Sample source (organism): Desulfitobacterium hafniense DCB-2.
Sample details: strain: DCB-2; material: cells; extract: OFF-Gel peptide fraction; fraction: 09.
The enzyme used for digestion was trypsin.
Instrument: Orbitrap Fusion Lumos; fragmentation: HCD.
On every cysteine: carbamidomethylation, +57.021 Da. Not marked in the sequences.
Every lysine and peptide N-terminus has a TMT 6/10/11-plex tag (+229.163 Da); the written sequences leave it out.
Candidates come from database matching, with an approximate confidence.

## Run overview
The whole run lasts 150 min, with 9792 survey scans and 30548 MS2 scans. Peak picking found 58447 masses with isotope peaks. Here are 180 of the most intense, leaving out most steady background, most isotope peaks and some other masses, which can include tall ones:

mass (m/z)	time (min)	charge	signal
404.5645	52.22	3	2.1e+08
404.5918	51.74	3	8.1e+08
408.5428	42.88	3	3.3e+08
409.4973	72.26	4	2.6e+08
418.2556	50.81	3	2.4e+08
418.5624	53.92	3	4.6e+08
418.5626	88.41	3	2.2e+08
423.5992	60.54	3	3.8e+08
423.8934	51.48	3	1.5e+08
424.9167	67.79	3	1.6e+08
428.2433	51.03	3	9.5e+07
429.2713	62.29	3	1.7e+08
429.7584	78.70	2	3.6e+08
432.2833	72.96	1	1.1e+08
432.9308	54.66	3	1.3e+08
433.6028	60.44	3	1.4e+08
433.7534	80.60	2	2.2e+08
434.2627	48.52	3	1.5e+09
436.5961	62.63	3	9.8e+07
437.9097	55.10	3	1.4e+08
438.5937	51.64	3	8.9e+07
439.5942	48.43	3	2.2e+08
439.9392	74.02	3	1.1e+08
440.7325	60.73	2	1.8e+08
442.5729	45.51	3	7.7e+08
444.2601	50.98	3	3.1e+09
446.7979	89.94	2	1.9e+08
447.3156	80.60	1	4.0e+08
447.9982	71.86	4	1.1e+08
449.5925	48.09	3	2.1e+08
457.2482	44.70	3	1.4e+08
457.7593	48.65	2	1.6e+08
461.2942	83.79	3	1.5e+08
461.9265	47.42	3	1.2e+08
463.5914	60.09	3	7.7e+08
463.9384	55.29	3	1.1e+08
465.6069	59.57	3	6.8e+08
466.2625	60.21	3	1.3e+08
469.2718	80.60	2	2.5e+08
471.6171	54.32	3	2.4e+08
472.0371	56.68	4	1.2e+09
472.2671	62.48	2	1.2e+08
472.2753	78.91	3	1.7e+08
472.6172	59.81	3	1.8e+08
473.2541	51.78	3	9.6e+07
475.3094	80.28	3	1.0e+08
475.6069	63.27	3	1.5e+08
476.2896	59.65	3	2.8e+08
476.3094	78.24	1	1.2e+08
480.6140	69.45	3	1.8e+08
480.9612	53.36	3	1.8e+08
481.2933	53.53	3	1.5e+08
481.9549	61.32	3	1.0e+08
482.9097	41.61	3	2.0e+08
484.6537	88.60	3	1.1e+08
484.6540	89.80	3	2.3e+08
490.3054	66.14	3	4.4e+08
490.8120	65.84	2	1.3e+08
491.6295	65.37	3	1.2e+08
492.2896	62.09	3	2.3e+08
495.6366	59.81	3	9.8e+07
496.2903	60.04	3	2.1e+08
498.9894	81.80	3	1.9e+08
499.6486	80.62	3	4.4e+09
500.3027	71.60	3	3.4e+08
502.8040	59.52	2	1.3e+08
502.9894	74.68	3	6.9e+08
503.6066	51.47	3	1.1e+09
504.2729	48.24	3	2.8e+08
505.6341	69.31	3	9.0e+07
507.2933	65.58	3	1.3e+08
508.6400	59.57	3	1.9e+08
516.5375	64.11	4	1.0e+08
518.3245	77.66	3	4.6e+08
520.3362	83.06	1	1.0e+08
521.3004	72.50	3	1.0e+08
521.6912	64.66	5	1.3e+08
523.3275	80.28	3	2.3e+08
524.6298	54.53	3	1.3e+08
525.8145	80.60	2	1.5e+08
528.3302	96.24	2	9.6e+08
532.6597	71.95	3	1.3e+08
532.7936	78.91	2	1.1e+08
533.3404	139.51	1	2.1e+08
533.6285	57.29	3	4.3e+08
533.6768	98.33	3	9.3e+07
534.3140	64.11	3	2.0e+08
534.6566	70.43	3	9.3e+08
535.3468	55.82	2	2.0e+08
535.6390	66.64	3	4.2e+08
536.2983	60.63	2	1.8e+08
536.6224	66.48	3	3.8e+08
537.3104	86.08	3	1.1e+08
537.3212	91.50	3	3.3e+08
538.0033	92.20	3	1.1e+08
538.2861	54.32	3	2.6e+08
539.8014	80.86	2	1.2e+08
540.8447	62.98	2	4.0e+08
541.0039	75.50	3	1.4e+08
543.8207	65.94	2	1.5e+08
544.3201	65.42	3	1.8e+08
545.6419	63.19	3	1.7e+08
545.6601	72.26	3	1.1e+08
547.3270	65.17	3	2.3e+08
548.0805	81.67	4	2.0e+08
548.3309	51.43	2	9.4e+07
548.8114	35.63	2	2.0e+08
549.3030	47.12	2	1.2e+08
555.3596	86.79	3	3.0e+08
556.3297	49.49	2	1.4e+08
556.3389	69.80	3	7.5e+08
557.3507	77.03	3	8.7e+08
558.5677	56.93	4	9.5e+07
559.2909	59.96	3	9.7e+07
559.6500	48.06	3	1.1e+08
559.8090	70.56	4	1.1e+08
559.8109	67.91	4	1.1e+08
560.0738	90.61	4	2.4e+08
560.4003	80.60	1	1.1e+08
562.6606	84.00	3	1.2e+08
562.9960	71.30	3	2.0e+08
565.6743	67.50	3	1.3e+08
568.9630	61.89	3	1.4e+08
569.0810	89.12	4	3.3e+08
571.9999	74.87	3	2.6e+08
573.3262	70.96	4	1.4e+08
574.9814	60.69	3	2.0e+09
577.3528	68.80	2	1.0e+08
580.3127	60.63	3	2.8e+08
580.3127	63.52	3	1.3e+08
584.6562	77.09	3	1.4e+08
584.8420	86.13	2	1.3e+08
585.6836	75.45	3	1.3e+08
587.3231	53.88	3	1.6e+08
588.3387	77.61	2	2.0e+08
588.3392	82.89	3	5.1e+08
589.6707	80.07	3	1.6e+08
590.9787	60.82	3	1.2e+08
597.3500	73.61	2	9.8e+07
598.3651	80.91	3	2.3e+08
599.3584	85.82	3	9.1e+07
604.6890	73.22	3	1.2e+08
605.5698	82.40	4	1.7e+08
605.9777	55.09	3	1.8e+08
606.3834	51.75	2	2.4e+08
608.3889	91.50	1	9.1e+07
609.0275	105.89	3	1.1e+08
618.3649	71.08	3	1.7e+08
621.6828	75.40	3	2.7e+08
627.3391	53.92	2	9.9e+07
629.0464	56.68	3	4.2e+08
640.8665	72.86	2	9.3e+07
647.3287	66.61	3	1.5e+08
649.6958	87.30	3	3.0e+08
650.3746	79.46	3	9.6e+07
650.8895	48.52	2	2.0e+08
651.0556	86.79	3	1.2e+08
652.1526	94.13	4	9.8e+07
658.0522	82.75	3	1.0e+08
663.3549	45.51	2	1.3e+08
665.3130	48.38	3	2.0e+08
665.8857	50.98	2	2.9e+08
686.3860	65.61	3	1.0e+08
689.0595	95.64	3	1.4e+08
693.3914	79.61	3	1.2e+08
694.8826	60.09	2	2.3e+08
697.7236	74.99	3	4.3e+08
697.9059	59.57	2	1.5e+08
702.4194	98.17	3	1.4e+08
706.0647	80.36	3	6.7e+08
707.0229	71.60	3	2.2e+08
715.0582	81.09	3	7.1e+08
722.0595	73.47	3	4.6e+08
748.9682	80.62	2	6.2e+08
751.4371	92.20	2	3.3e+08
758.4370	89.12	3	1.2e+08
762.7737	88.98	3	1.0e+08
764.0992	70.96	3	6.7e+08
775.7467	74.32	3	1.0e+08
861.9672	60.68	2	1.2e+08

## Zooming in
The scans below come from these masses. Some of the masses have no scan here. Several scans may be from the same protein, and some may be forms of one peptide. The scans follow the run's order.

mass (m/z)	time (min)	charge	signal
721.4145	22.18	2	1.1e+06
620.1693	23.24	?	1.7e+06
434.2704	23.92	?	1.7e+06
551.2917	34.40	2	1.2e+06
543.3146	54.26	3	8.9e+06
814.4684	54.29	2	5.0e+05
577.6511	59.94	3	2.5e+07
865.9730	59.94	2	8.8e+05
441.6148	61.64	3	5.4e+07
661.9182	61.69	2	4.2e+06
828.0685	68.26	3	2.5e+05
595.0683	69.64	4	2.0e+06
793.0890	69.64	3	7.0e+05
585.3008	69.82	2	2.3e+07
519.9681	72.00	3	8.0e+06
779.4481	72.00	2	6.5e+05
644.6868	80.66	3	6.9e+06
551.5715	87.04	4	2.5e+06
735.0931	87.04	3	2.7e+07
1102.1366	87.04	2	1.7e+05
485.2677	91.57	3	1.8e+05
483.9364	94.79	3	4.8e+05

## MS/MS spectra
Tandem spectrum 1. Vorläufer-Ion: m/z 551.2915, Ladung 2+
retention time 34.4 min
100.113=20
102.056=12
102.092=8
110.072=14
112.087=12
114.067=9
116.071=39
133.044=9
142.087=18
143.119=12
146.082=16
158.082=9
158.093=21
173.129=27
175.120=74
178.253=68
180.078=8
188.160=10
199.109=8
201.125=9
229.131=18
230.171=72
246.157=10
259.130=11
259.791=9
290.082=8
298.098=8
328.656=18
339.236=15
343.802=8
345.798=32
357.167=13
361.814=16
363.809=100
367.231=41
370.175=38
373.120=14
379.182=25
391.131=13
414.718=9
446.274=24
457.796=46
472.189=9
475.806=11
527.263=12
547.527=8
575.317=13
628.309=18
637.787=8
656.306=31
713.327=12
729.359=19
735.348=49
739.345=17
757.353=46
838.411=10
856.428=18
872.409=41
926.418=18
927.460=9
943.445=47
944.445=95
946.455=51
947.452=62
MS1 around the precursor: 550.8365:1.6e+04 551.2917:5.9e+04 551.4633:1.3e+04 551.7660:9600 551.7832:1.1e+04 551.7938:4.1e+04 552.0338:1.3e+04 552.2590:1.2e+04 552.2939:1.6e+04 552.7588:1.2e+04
Peaks accounted for: 102.056 (Imm-E), 110.072 (Imm-H), 112.087 (Imm-R-NH3), 133.044 (Imm-C(cam)), 158.093 (y1-NH3), 175.120 (y1), 229.131 (y2-NH3), 230.171 (intact tag), 246.157 (y2), 339.236 (a1), 367.231 (b1), 370.175 (b4-H2O 2+), 373.120 (int(CET-H2O)), 379.182 (b4 2+), 391.131 (int(CET)), 446.274 (y4), 527.263 (b2), 575.317 (y5), 628.309 (a3), 656.306 (b3), 729.359 (a4), 735.348 (y6), 739.345 (b4-H2O), 757.353 (b4), 838.411 (b5-H2O), 856.428 (b5), 927.460 (b6)
Best match: HCETVAR
Match confidence: 99%
Other candidates: n/a
From: Metal dependent phosphohydrolase (Dhaf_3139, B8G0A1)

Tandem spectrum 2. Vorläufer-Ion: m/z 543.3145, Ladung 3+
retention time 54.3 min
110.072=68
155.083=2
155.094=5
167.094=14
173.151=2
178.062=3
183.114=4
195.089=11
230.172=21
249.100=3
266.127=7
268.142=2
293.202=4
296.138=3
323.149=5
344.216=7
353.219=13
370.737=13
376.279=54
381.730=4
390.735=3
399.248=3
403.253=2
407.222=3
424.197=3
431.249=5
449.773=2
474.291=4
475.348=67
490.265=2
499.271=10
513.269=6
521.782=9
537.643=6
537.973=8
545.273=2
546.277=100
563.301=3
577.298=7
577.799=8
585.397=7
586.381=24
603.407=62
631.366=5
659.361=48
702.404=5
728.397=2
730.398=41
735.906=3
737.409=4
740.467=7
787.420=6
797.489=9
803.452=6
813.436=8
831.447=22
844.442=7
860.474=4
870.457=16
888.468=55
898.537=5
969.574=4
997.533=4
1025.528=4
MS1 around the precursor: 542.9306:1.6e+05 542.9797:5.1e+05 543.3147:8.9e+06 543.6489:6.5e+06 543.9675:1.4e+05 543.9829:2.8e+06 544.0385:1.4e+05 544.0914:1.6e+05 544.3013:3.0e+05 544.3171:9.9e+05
Peaks accounted for: 110.072 (Imm-H), 167.094 (int(GH-CO)), 195.089 (int(GH)), 230.172 (intact tag), 266.127 (int(HQ)), 296.138 (int(TGH)), 323.149 (int(GHQ)), 344.216 (b1), 370.737 (y4 2+), 376.279 (y1), 390.735 (y5-NH3 2+), 399.248 (y5 2+), 403.253 (a2), 424.197 (int(TGHQ)), 431.249 (b2), 449.773 (y6 2+), 475.348 (y2), 513.269 (b8 2+), 537.643 (p-NH3 3+), 537.973 (p-NH3 3+ isotope), 546.277 (b3), 577.298 (b9 2+), 577.799 (b9 2+ isotope), 585.397 (y3-H2O), 586.381 (y3-NH3), 603.407 (y3), 631.366 (a4), 659.361 (b4), 702.404 (a5), 730.398 (b5), 740.467 (y4), 797.489 (y5), 803.452 (a6), 813.436 (b6-H2O), 831.447 (b6), 860.474 (a7), 870.457 (b7-H2O), 888.468 (b7), 898.537 (y6), 969.574 (y7), 997.533 (a8), 1025.528 (b8)
Best match: NSDIATGHQVK
Match confidence: 99%
Other candidates: n/a
From: Prepilin-type N-terminal cleavage/methylation domain-containing protein (Dhaf_3525, B8FQ82)

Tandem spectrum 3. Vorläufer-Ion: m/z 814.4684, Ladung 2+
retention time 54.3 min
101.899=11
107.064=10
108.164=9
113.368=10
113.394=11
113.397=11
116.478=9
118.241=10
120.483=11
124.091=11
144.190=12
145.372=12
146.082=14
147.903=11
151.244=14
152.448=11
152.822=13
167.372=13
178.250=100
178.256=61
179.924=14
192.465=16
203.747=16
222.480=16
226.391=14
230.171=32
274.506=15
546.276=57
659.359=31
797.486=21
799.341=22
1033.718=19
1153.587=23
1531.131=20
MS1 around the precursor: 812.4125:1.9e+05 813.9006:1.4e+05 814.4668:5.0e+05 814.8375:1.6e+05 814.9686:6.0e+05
The same neutral mass as scan 2, in a different charge state and at about the same time. The peaks in common include scan 2's b3, b4 and y5.
Peaks accounted for: 230.171 (intact tag), 546.276 (b3), 659.359 (b4), 797.486 (y5), 1153.587 (b9)
Best match: NSDIATGHQVK
Match confidence: 90%
Other candidates: n/a
From: Prepilin-type N-terminal cleavage/methylation domain-containing protein (Dhaf_3525, B8FQ82)

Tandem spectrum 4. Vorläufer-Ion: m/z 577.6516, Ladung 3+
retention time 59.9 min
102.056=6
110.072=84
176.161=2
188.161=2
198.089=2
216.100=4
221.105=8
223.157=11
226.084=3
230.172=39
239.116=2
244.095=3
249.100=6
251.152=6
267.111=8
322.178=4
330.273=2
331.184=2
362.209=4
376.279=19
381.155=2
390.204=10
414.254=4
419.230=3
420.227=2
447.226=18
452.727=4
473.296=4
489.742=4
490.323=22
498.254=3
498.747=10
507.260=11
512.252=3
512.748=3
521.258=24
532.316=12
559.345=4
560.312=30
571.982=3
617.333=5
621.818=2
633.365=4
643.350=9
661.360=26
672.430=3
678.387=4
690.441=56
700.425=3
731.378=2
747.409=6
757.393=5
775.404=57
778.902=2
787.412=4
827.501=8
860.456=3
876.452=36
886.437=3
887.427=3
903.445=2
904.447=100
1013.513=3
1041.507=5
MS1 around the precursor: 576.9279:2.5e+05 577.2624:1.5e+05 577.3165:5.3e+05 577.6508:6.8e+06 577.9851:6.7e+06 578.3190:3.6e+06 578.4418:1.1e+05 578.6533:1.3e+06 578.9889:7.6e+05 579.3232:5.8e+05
Peaks accounted for: 102.056 (Imm-E), 110.072 (Imm-H), 198.089 (int(TN-H2O)), 216.100 (int(TN)), 223.157 (int(HI-CO)), 226.084 (int(NE-H2O)), 230.172 (intact tag), 239.116 (int(EH-CO)), 244.095 (int(NE)), 249.100 (int(EH-H2O)), 251.152 (int(HI)), 267.111 (int(EH)), 362.209 (a1), 376.279 (y1), 381.155 (int(NEH)), 390.204 (b1), 414.254 (y5 2+), 419.230 (a2), 447.226 (b2), 473.296 (y2-NH3), 490.323 (y2), 512.252 (b7-H2O 2+), 512.748 (b7-NH3 2+), 521.258 (b7 2+), 532.316 (a3), 559.345 (y3-H2O), 560.312 (b3), 571.982 (p-NH3 3+), 633.365 (a4), 643.350 (b4-H2O), 661.360 (b4), 672.430 (y4-H2O), 690.441 (y4), 747.409 (a5), 757.393 (b5-H2O), 775.404 (b5), 827.501 (y5), 876.452 (a6), 886.437 (b6-H2O), 887.427 (b6-NH3), 904.447 (b6), 1013.513 (a7), 1041.507 (b7)
Best match: CGLTNEHISNK
Match confidence: 99%
Other candidates: n/a
From: ABC transporter related (Dhaf_3134, B8G096)

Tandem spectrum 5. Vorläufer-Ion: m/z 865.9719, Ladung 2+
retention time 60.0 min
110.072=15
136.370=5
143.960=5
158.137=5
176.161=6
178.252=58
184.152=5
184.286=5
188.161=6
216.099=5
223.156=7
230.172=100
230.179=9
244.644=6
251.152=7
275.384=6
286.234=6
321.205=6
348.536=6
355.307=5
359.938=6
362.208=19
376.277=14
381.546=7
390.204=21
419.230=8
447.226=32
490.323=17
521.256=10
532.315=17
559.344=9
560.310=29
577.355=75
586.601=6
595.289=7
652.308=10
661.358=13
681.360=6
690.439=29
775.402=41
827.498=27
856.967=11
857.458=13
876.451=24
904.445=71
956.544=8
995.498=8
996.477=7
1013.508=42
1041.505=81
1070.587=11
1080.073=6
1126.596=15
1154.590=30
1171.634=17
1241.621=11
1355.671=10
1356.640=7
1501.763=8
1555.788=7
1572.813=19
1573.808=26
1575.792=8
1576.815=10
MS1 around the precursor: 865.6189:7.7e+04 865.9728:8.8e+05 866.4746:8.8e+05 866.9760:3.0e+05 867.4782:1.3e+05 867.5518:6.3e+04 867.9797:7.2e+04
The same neutral mass as scan 4, at another charge and at about the same time. Recurring here: scan 4's b5, b6, b7, b7 2+, y1, y2, y4 and y5.
Peaks accounted for: 110.072 (Imm-H), 216.099 (int(TN)), 223.156 (int(HI-CO)), 230.172 (intact tag), 251.152 (int(HI)), 362.208 (a1), 376.277 (y1), 390.204 (b1), 419.230 (a2), 447.226 (b2), 490.323 (y2), 521.256 (b7 2+), 532.315 (a3), 559.344 (y3-H2O), 560.310 (b3), 577.355 (y3), 661.358 (b4), 690.439 (y4), 775.402 (b5), 827.498 (y5), 856.967 (p-H2O 2+), 857.458 (p-NH3 2+), 876.451 (a6), 904.445 (b6), 956.544 (y6), 1013.508 (a7), 1041.505 (b7), 1070.587 (y7), 1126.596 (a8), 1154.590 (b8), 1171.634 (y8), 1241.621 (b9), 1355.671 (b10)
Best match: CGLTNEHISNK
Match confidence: 99%
Other candidates: n/a
From: ABC transporter related (Dhaf_3134, B8G096)

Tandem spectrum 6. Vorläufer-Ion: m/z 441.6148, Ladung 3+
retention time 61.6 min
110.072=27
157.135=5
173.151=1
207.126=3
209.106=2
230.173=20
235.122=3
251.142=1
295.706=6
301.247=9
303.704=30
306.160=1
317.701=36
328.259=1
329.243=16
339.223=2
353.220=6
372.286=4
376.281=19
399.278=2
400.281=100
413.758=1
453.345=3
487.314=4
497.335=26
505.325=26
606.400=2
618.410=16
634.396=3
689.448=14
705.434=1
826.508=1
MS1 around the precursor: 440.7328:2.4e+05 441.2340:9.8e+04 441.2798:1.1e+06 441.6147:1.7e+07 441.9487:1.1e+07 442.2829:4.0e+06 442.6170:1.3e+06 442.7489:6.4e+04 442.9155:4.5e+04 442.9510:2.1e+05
Peaks accounted for: 110.072 (Imm-H), 207.126 (int(PH-CO)), 209.106 (int(HA)), 230.173 (intact tag), 235.122 (int(PH)), 301.247 (a1), 306.160 (int(APH)), 317.701 (b4 2+), 329.243 (b1), 353.220 (b5 2+), 372.286 (a2), 376.281 (y1), 400.281 (b2), 413.758 (y5 2+), 487.314 (y2-H2O), 497.335 (b3), 505.325 (y2), 606.400 (a4), 618.410 (y3), 634.396 (b4), 689.448 (y4), 705.434 (b5), 826.508 (y5)
Best match: VAPHAIEK
Match confidence: 99%
Other candidates: n/a
From: Penicillin-binding protein 1A (Dhaf_0235, B8G0N4)

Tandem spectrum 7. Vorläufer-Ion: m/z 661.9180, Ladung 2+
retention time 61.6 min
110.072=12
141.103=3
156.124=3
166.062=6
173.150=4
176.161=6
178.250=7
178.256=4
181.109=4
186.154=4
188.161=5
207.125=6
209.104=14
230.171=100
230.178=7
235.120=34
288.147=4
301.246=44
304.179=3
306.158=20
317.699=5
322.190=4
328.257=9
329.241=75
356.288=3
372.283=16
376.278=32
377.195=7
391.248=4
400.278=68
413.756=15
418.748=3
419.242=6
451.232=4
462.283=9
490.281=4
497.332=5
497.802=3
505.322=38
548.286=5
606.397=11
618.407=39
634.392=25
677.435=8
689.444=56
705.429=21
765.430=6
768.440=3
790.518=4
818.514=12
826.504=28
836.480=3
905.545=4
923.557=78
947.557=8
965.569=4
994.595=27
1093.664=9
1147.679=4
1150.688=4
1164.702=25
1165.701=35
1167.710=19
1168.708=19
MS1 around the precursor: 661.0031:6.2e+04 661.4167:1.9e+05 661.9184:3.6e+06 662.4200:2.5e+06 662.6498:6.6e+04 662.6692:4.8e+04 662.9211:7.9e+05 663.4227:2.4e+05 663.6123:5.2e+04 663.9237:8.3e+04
Same neutral mass as scan 6, at another charge and at about the same time. Shared peaks include that scan's b4 2+, b5, y1, y2, y3, y4, y5 and y5 2+.
Peaks accounted for: 110.072 (Imm-H), 181.109 (int(HA-CO)), 207.125 (int(PH-CO)), 209.104 (int(HA)), 230.171 (intact tag), 235.120 (int(PH)), 301.246 (a1), 306.158 (int(APH)), 317.699 (b4 2+), 322.190 (int(HAI)), 329.241 (b1), 372.283 (a2), 376.278 (y1), 377.195 (int(APHA)), 400.278 (b2), 413.756 (y5 2+), 419.242 (int(PHAI)), 451.232 (int(HAIE)), 462.283 (y6 2+), 497.332 (b3), 497.802 (y7 2+), 505.322 (y2), 548.286 (int(PHAIE)), 606.397 (a4), 618.407 (y3), 634.392 (b4), 677.435 (a5), 689.444 (y4), 705.429 (b5), 790.518 (a6), 818.514 (b6), 826.504 (y5), 905.545 (y6-H2O), 923.557 (y6), 947.557 (b7), 994.595 (y7)
Best match: VAPHAIEK
Match confidence: 99%
Other candidates: n/a
From: Penicillin-binding protein 1A (Dhaf_0235, B8G0N4)

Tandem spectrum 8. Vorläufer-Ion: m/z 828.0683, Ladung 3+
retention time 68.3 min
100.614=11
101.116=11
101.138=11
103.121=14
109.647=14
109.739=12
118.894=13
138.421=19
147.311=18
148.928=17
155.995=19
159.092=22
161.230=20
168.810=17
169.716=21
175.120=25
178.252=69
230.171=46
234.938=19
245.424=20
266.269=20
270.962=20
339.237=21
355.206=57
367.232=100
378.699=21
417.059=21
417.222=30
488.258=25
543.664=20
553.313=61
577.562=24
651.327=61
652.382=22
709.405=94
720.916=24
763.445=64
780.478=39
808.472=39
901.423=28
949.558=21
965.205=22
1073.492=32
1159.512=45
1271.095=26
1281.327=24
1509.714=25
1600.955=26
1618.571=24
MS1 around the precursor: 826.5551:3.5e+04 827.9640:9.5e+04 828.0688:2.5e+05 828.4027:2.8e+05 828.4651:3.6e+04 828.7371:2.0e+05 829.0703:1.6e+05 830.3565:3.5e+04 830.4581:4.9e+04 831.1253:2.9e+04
Peaks accounted for: 159.092 (Imm-W), 175.120 (y1), 230.171 (intact tag), 339.237 (a1), 355.206 (b4 2+), 367.232 (b1), 417.222 (y4), 488.258 (y5), 553.313 (b2), 651.327 (y6), 652.382 (b3), 709.405 (b4), 780.478 (a5), 808.472 (b5), 901.423 (y8), 1159.512 (y11)
Best match: HWVGVQGTNDSGNSYYAGANR
Match confidence: 99%
Other candidates: n/a
From: N-acetylmuramoyl-L-alanine amidase (Dhaf_2966, B8FYR6)

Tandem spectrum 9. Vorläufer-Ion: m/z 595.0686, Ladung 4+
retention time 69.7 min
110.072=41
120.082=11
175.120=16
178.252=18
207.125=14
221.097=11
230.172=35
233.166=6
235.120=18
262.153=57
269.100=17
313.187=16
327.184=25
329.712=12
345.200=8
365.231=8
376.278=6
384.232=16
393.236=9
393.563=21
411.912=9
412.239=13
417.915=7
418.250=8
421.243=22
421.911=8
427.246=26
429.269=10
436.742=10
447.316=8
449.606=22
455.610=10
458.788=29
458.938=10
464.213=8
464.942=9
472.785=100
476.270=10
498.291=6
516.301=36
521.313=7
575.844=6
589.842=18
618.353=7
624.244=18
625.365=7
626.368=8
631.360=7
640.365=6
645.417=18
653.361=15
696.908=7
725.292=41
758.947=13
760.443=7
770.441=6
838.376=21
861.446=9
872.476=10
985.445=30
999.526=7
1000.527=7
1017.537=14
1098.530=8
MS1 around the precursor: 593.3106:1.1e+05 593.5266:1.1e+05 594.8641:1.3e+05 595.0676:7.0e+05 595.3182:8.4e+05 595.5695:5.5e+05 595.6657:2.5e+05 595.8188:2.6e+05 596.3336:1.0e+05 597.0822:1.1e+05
Peaks accounted for: 110.072 (Imm-H), 120.082 (Imm-F), 175.120 (y1), 207.125 (int(PH-CO)), 230.172 (intact tag), 235.120 (int(PH)), 262.153 (y2), 345.200 (b1), 393.563 (b6 3+), 427.246 (b7 3+), 464.213 (y4), 464.942 (b8 3+), 472.785 (b4 2+), 521.313 (b5 2+), 589.842 (b6 2+), 624.244 (y5), 631.360 (b7-H2O 2+), 640.365 (b7 2+), 696.908 (b8 2+), 725.292 (y6), 770.441 (b9 2+), 838.376 (y7), 985.445 (y8), 1098.530 (y9)
Best match: DNQKPHTLFITCSDSR
Match confidence: 99%
Other candidates: n/a
From: Carbonic anhydrase (Dhaf_2660, B8FW74)

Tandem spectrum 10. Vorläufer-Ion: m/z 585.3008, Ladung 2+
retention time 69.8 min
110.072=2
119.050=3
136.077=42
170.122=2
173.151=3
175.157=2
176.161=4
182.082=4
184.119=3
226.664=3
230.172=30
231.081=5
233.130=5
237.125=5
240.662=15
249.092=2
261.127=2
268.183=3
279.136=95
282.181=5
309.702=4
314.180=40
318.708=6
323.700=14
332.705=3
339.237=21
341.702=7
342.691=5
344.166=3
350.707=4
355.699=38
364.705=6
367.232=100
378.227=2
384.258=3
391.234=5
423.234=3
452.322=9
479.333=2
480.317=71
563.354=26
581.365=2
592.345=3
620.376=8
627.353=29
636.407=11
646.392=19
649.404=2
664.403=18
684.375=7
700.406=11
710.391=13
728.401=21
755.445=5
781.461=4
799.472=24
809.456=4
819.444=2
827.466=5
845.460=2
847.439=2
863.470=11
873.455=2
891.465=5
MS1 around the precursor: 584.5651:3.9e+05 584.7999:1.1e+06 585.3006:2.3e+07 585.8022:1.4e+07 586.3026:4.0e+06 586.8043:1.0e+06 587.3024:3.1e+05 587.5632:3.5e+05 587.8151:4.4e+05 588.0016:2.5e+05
Peaks accounted for: 110.072 (Imm-H), 136.077 (Imm-Y), 182.082 (y1), 230.172 (intact tag), 231.081 (int(M[+15.9949]T-H2O)), 249.092 (int(M[+15.9949]T)), 261.127 (y2-H2O), 279.136 (y2), 339.237 (a1), 355.699 (b4-H2O 2+), 364.705 (b4 2+), 367.232 (b1), 452.322 (a2), 480.317 (b2), 563.354 (b3-CH4SO), 627.353 (b3), 664.403 (b4-CH4SO), 700.406 (a4), 710.391 (b4-H2O), 728.401 (b4), 827.466 (b5-CH4SO), 863.470 (a5), 873.455 (b5-H2O), 891.465 (b5)
Best match: HLM[+15.9949]TYPY
Match confidence: 99%
Other candidates: n/a
From: Carbonic anhydrase (Dhaf_2660, B8FW74)

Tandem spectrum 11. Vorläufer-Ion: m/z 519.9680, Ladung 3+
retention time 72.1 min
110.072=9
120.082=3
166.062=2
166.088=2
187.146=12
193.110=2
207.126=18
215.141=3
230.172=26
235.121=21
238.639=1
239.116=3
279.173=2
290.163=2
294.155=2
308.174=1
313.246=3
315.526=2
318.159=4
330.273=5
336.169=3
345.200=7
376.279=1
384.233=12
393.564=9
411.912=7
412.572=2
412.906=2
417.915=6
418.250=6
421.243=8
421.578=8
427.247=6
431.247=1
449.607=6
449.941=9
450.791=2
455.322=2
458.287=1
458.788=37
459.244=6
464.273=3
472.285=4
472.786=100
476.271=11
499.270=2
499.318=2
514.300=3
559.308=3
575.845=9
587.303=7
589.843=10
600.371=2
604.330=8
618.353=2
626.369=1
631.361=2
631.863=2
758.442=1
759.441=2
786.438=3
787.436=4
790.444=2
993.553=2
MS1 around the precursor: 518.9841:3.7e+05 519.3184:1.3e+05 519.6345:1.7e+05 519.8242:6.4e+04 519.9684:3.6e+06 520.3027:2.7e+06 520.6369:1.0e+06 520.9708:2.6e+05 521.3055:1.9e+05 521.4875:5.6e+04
Compared with scan 9, this peptide measures about 819.36 Da lighter. Recurring here: scan 9's b1, b4 2+ and b6 2+. Moved by the same mass: scan 9's y8 to 166.088 (y1 here), y9 to 279.173 (y2 here).
Peaks accounted for: 110.072 (Imm-H), 120.082 (Imm-F), 166.088 (y1), 230.172 (intact tag), 279.173 (y2), 318.159 (int(PHT-H2O)), 336.169 (int(PHT)), 345.200 (b1), 431.247 (a2), 459.244 (b2), 464.273 (b4-NH3 2+), 472.786 (b4 2+), 499.270 (y4-H2O), 559.308 (a3), 587.303 (b3), 589.843 (b6 2+), 600.371 (int(NQK)), 631.361 (b7-H2O 2+), 631.863 (b7-H2O 2+ isotope)
Best match: DNQKPHTLF
Match confidence: 99%
Other candidates: n/a
From: Carbonic anhydrase (Dhaf_2660, B8FW74)

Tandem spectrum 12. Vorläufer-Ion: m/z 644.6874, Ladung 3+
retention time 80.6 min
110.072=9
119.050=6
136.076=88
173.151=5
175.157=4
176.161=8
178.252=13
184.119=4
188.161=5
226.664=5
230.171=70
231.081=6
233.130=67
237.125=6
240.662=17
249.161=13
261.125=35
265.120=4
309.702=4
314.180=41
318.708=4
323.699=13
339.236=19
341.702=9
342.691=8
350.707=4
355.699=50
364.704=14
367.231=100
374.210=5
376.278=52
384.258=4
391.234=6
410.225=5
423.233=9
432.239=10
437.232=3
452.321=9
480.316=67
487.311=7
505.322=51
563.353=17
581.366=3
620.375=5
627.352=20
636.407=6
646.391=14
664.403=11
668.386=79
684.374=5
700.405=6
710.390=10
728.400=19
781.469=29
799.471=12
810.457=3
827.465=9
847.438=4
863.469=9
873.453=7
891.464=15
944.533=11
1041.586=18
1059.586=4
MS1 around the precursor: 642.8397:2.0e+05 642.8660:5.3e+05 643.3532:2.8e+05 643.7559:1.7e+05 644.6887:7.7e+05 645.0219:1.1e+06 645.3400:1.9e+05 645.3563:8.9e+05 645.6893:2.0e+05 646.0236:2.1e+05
Against scan 10, the neutral mass is about 762.45 Da heavier. The peaks in common include that scan's b1, b2, b3, b4, b4 2+ and b5. Moved by the same mass: that scan's y1 to 944.533 (y5 here), y2 to 1041.586 (y6 here).
Peaks accounted for: 110.072 (Imm-H), 136.076 (Imm-Y), 184.119 (b1 2+), 230.171 (intact tag), 233.130 (int(YP-CO)), 237.125 (int(TY-CO)), 240.662 (b2 2+), 261.125 (int(YP)), 265.120 (int(TY)), 314.180 (b3 2+), 339.236 (a1), 355.699 (b4-H2O 2+), 364.704 (b4 2+), 367.231 (b1), 374.210 (int(PYI)), 376.278 (y1), 391.234 (y4 2+), 437.232 (b5-H2O 2+), 452.321 (a2), 480.316 (b2), 487.311 (y2-H2O), 505.322 (y2), 563.353 (b3-CH4SO), 627.352 (b3), 664.403 (b4-CH4SO), 668.386 (y3), 700.405 (a4), 710.390 (b4-H2O), 728.400 (b4), 781.469 (y4), 827.465 (b5-CH4SO), 863.469 (a5), 873.453 (b5-H2O), 891.464 (b5), 944.533 (y5), 1041.586 (y6)
Best match: HLM[+15.9949]TYPYIYEK
Match confidence: 99%
Other candidates: n/a
From: Carbonic anhydrase (Dhaf_2660, B8FW74)

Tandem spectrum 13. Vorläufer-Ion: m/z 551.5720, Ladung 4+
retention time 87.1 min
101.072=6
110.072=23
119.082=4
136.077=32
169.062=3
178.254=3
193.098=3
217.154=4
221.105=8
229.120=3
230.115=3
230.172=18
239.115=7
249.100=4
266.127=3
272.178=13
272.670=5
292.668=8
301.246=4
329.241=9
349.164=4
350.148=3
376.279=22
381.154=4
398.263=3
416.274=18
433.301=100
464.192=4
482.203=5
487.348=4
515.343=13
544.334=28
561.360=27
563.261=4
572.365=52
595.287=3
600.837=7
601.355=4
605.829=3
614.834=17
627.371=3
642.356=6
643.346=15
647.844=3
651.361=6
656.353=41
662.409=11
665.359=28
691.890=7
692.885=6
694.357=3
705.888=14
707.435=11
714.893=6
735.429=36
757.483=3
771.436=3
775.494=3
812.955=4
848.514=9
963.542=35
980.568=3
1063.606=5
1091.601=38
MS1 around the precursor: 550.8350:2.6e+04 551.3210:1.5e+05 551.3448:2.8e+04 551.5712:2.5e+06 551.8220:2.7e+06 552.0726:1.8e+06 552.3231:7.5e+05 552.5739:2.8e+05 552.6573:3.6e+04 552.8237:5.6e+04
Peaks accounted for: 101.072 (Imm-Q), 110.072 (Imm-H), 136.077 (Imm-Y), 217.154 (y2 2+), 221.105 (int(HT-H2O)), 229.120 (int(LD)), 230.115 (int(TQ)), 230.172 (intact tag), 239.115 (int(HT)), 266.127 (int(QH)), 272.670 (y3-NH3 2+), 301.246 (a1), 329.241 (b1), 376.279 (y1), 381.154 (int(DQH)), 398.263 (b2-H2O), 416.274 (b2), 433.301 (y2), 482.203 (int(DQHT)), 487.348 (a3), 515.343 (b3), 544.334 (y3-NH3), 561.360 (y3), 572.365 (b4), 605.829 (b9-H2O 2+), 614.834 (b9 2+), 656.353 (b10-H2O 2+), 662.409 (y4), 665.359 (b10 2+), 705.888 (b11-H2O 2+), 707.435 (a5), 714.893 (b11 2+), 735.429 (b5), 757.483 (y5-H2O), 771.436 (b12 2+), 775.494 (y5), 812.955 (b13-H2O 2+), 848.514 (b6), 963.542 (b7), 1063.606 (a8), 1091.601 (b8)
Best match: VSVGYLDQHTVLTQGK
Match confidence: 99%
Other candidates: n/a
From: ABC transporter related (Dhaf_3134, B8G096)

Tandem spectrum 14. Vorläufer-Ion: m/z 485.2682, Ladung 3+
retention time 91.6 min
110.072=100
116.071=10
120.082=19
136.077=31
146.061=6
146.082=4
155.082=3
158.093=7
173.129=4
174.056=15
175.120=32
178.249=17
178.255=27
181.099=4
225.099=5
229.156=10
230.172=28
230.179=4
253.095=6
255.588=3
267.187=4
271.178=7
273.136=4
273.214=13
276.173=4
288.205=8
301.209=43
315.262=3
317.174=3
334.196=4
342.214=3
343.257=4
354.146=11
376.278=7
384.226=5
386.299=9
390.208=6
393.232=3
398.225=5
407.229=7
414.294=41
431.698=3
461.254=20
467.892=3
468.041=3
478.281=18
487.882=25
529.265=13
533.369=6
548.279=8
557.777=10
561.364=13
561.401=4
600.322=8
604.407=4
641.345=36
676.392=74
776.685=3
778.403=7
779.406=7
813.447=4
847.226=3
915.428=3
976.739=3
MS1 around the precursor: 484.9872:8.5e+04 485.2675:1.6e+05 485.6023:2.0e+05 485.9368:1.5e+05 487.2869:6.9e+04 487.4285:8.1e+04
Peaks accounted for: 110.072 (Imm-H), 120.082 (Imm-F), 136.077 (Imm-Y), 158.093 (y1-NH3), 175.120 (y1), 225.099 (int(DH-CO)), 230.172 (intact tag), 253.095 (int(DH)), 271.178 (y2-NH3), 273.214 (a1), 288.205 (y2), 301.209 (b1), 354.146 (int(YW[+3.9949])), 386.299 (a2), 398.225 (b5-H2O 2+), 407.229 (b5 2+), 414.294 (b2), 461.254 (y3-NH3), 478.281 (y3), 533.369 (a3), 561.364 (b3), 641.345 (y4), 676.392 (b4), 778.403 (y5), 813.447 (b5)
Best match: ALFDHYW[+3.9949]IR
Match confidence: 90%
Other candidates: n/a
From: TIGR02678 family protein (Dhaf_2034, B8FRF6)

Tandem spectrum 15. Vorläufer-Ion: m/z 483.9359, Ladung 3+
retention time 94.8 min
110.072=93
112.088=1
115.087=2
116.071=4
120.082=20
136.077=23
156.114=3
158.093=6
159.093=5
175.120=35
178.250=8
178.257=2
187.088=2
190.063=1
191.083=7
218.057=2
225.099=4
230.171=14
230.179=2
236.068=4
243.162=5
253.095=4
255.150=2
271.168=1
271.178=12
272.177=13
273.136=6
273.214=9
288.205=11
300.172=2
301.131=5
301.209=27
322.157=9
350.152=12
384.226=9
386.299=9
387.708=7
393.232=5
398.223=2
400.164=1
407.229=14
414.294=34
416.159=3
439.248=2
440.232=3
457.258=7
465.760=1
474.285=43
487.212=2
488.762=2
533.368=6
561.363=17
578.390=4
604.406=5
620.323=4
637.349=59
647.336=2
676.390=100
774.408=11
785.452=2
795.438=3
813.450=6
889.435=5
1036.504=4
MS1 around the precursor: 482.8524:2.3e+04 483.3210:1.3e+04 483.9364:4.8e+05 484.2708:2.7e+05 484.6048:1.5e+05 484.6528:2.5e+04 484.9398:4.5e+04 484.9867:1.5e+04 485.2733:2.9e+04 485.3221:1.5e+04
Against scan 14, the neutral mass is about 4.00 Da lighter. Recurring here: that scan's b1, b2, b3, b4, b5, b5 2+, y1 and y2. Shifted by that mass: scan 14's y3 to 474.285, y4 to 637.349, y5 to 774.408.
Peaks accounted for: 110.072 (Imm-H), 112.088 (Imm-R-NH3), 120.082 (Imm-F), 136.077 (Imm-Y), 158.093 (y1-NH3), 159.093 (Imm-W), 175.120 (y1), 225.099 (int(DH-CO)), 230.171 (intact tag), 253.095 (int(DH)), 271.178 (y2-NH3), 272.177 (int(WI-CO)), 273.136 (int(HY-CO)), 273.214 (a1), 288.205 (y2), 300.172 (int(WI)), 301.131 (int(HY)), 301.209 (b1), 322.157 (int(YW-CO)), 350.152 (int(YW)), 386.299 (a2), 387.708 (y5 2+), 398.223 (b5-H2O 2+), 400.164 (int(FDH)), 407.229 (b5 2+), 414.294 (b2), 416.159 (int(DHY)), 457.258 (y3-NH3), 474.285 (y3), 487.212 (int(HYW)), 488.762 (b6 2+), 533.368 (a3), 561.363 (b3), 620.323 (y4-NH3), 637.349 (y4), 676.390 (b4), 774.408 (y5), 785.452 (a5), 795.438 (b5-H2O), 813.450 (b5), 889.435 (y6), 1036.504 (y7)
Best match: ALFDHYWIR
Match confidence: 99%
Other candidates: n/a
From: TIGR02678 family protein (Dhaf_2034, B8FRF6)

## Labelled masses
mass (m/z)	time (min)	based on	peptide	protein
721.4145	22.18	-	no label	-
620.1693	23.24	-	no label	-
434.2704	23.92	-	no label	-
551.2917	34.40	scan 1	HCETVAR	Metal dependent phosphohydrolase (B8G0A1)
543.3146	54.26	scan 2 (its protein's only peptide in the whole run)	NSDIATGHQVK	Prepilin-type N-terminal cleavage/methylation domain-containing protein (B8FQ82) (rests on one peptide)
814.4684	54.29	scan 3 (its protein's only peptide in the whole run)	NSDIATGHQVK	Prepilin-type N-terminal cleavage/methylation domain-containing protein (B8FQ82) (rests on one peptide)
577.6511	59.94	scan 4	CGLTNEHISNK	ABC transporter related (B8G096)
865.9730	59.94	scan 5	CGLTNEHISNK	ABC transporter related (B8G096)
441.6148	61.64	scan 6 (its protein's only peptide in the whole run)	VAPHAIEK	Penicillin-binding protein 1A (B8G0N4) (rests on one peptide)
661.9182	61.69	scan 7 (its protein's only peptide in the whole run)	VAPHAIEK	Penicillin-binding protein 1A (B8G0N4) (rests on one peptide)
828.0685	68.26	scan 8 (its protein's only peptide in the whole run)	HWVGVQGTNDSGNSYYAGANR	N-acetylmuramoyl-L-alanine amidase (B8FYR6) (rests on one peptide)
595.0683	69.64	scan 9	DNQKPHTLFITCSDSR	Carbonic anhydrase (B8FW74)
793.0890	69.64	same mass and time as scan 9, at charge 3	DNQKPHTLFITCSDSR	Carbonic anhydrase (B8FW74)
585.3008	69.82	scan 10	HLM[+15.9949]TYPY	Carbonic anhydrase (B8FW74)
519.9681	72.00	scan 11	DNQKPHTLF	Carbonic anhydrase (B8FW74)
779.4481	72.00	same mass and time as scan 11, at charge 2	DNQKPHTLF	Carbonic anhydrase (B8FW74)
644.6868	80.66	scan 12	HLM[+15.9949]TYPYIYEK	Carbonic anhydrase (B8FW74)
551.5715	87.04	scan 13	VSVGYLDQHTVLTQGK	ABC transporter related (B8G096)
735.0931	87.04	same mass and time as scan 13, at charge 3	VSVGYLDQHTVLTQGK	ABC transporter related (B8G096)
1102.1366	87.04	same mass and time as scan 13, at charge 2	VSVGYLDQHTVLTQGK	ABC transporter related (B8G096)
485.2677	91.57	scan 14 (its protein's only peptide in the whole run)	ALFDHYW[+3.9949]IR	TIGR02678 family protein (B8FRF6) (rests on one peptide)
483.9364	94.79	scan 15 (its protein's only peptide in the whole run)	ALFDHYWIR	TIGR02678 family protein (B8FRF6) (rests on one peptide)

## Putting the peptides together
- Scans 4, 5 and 13: 2 peptides of ABC transporter related (Dhaf_3134, B8G096). These scans cover residues 66-81 and 427-437 of its 518 residues.
- Scans 9, 10, 11 and 12: 4 peptides of Carbonic anhydrase (Dhaf_2660, B8FW74). These scans cover residues 30-45 and 165-175 of its 213 residues.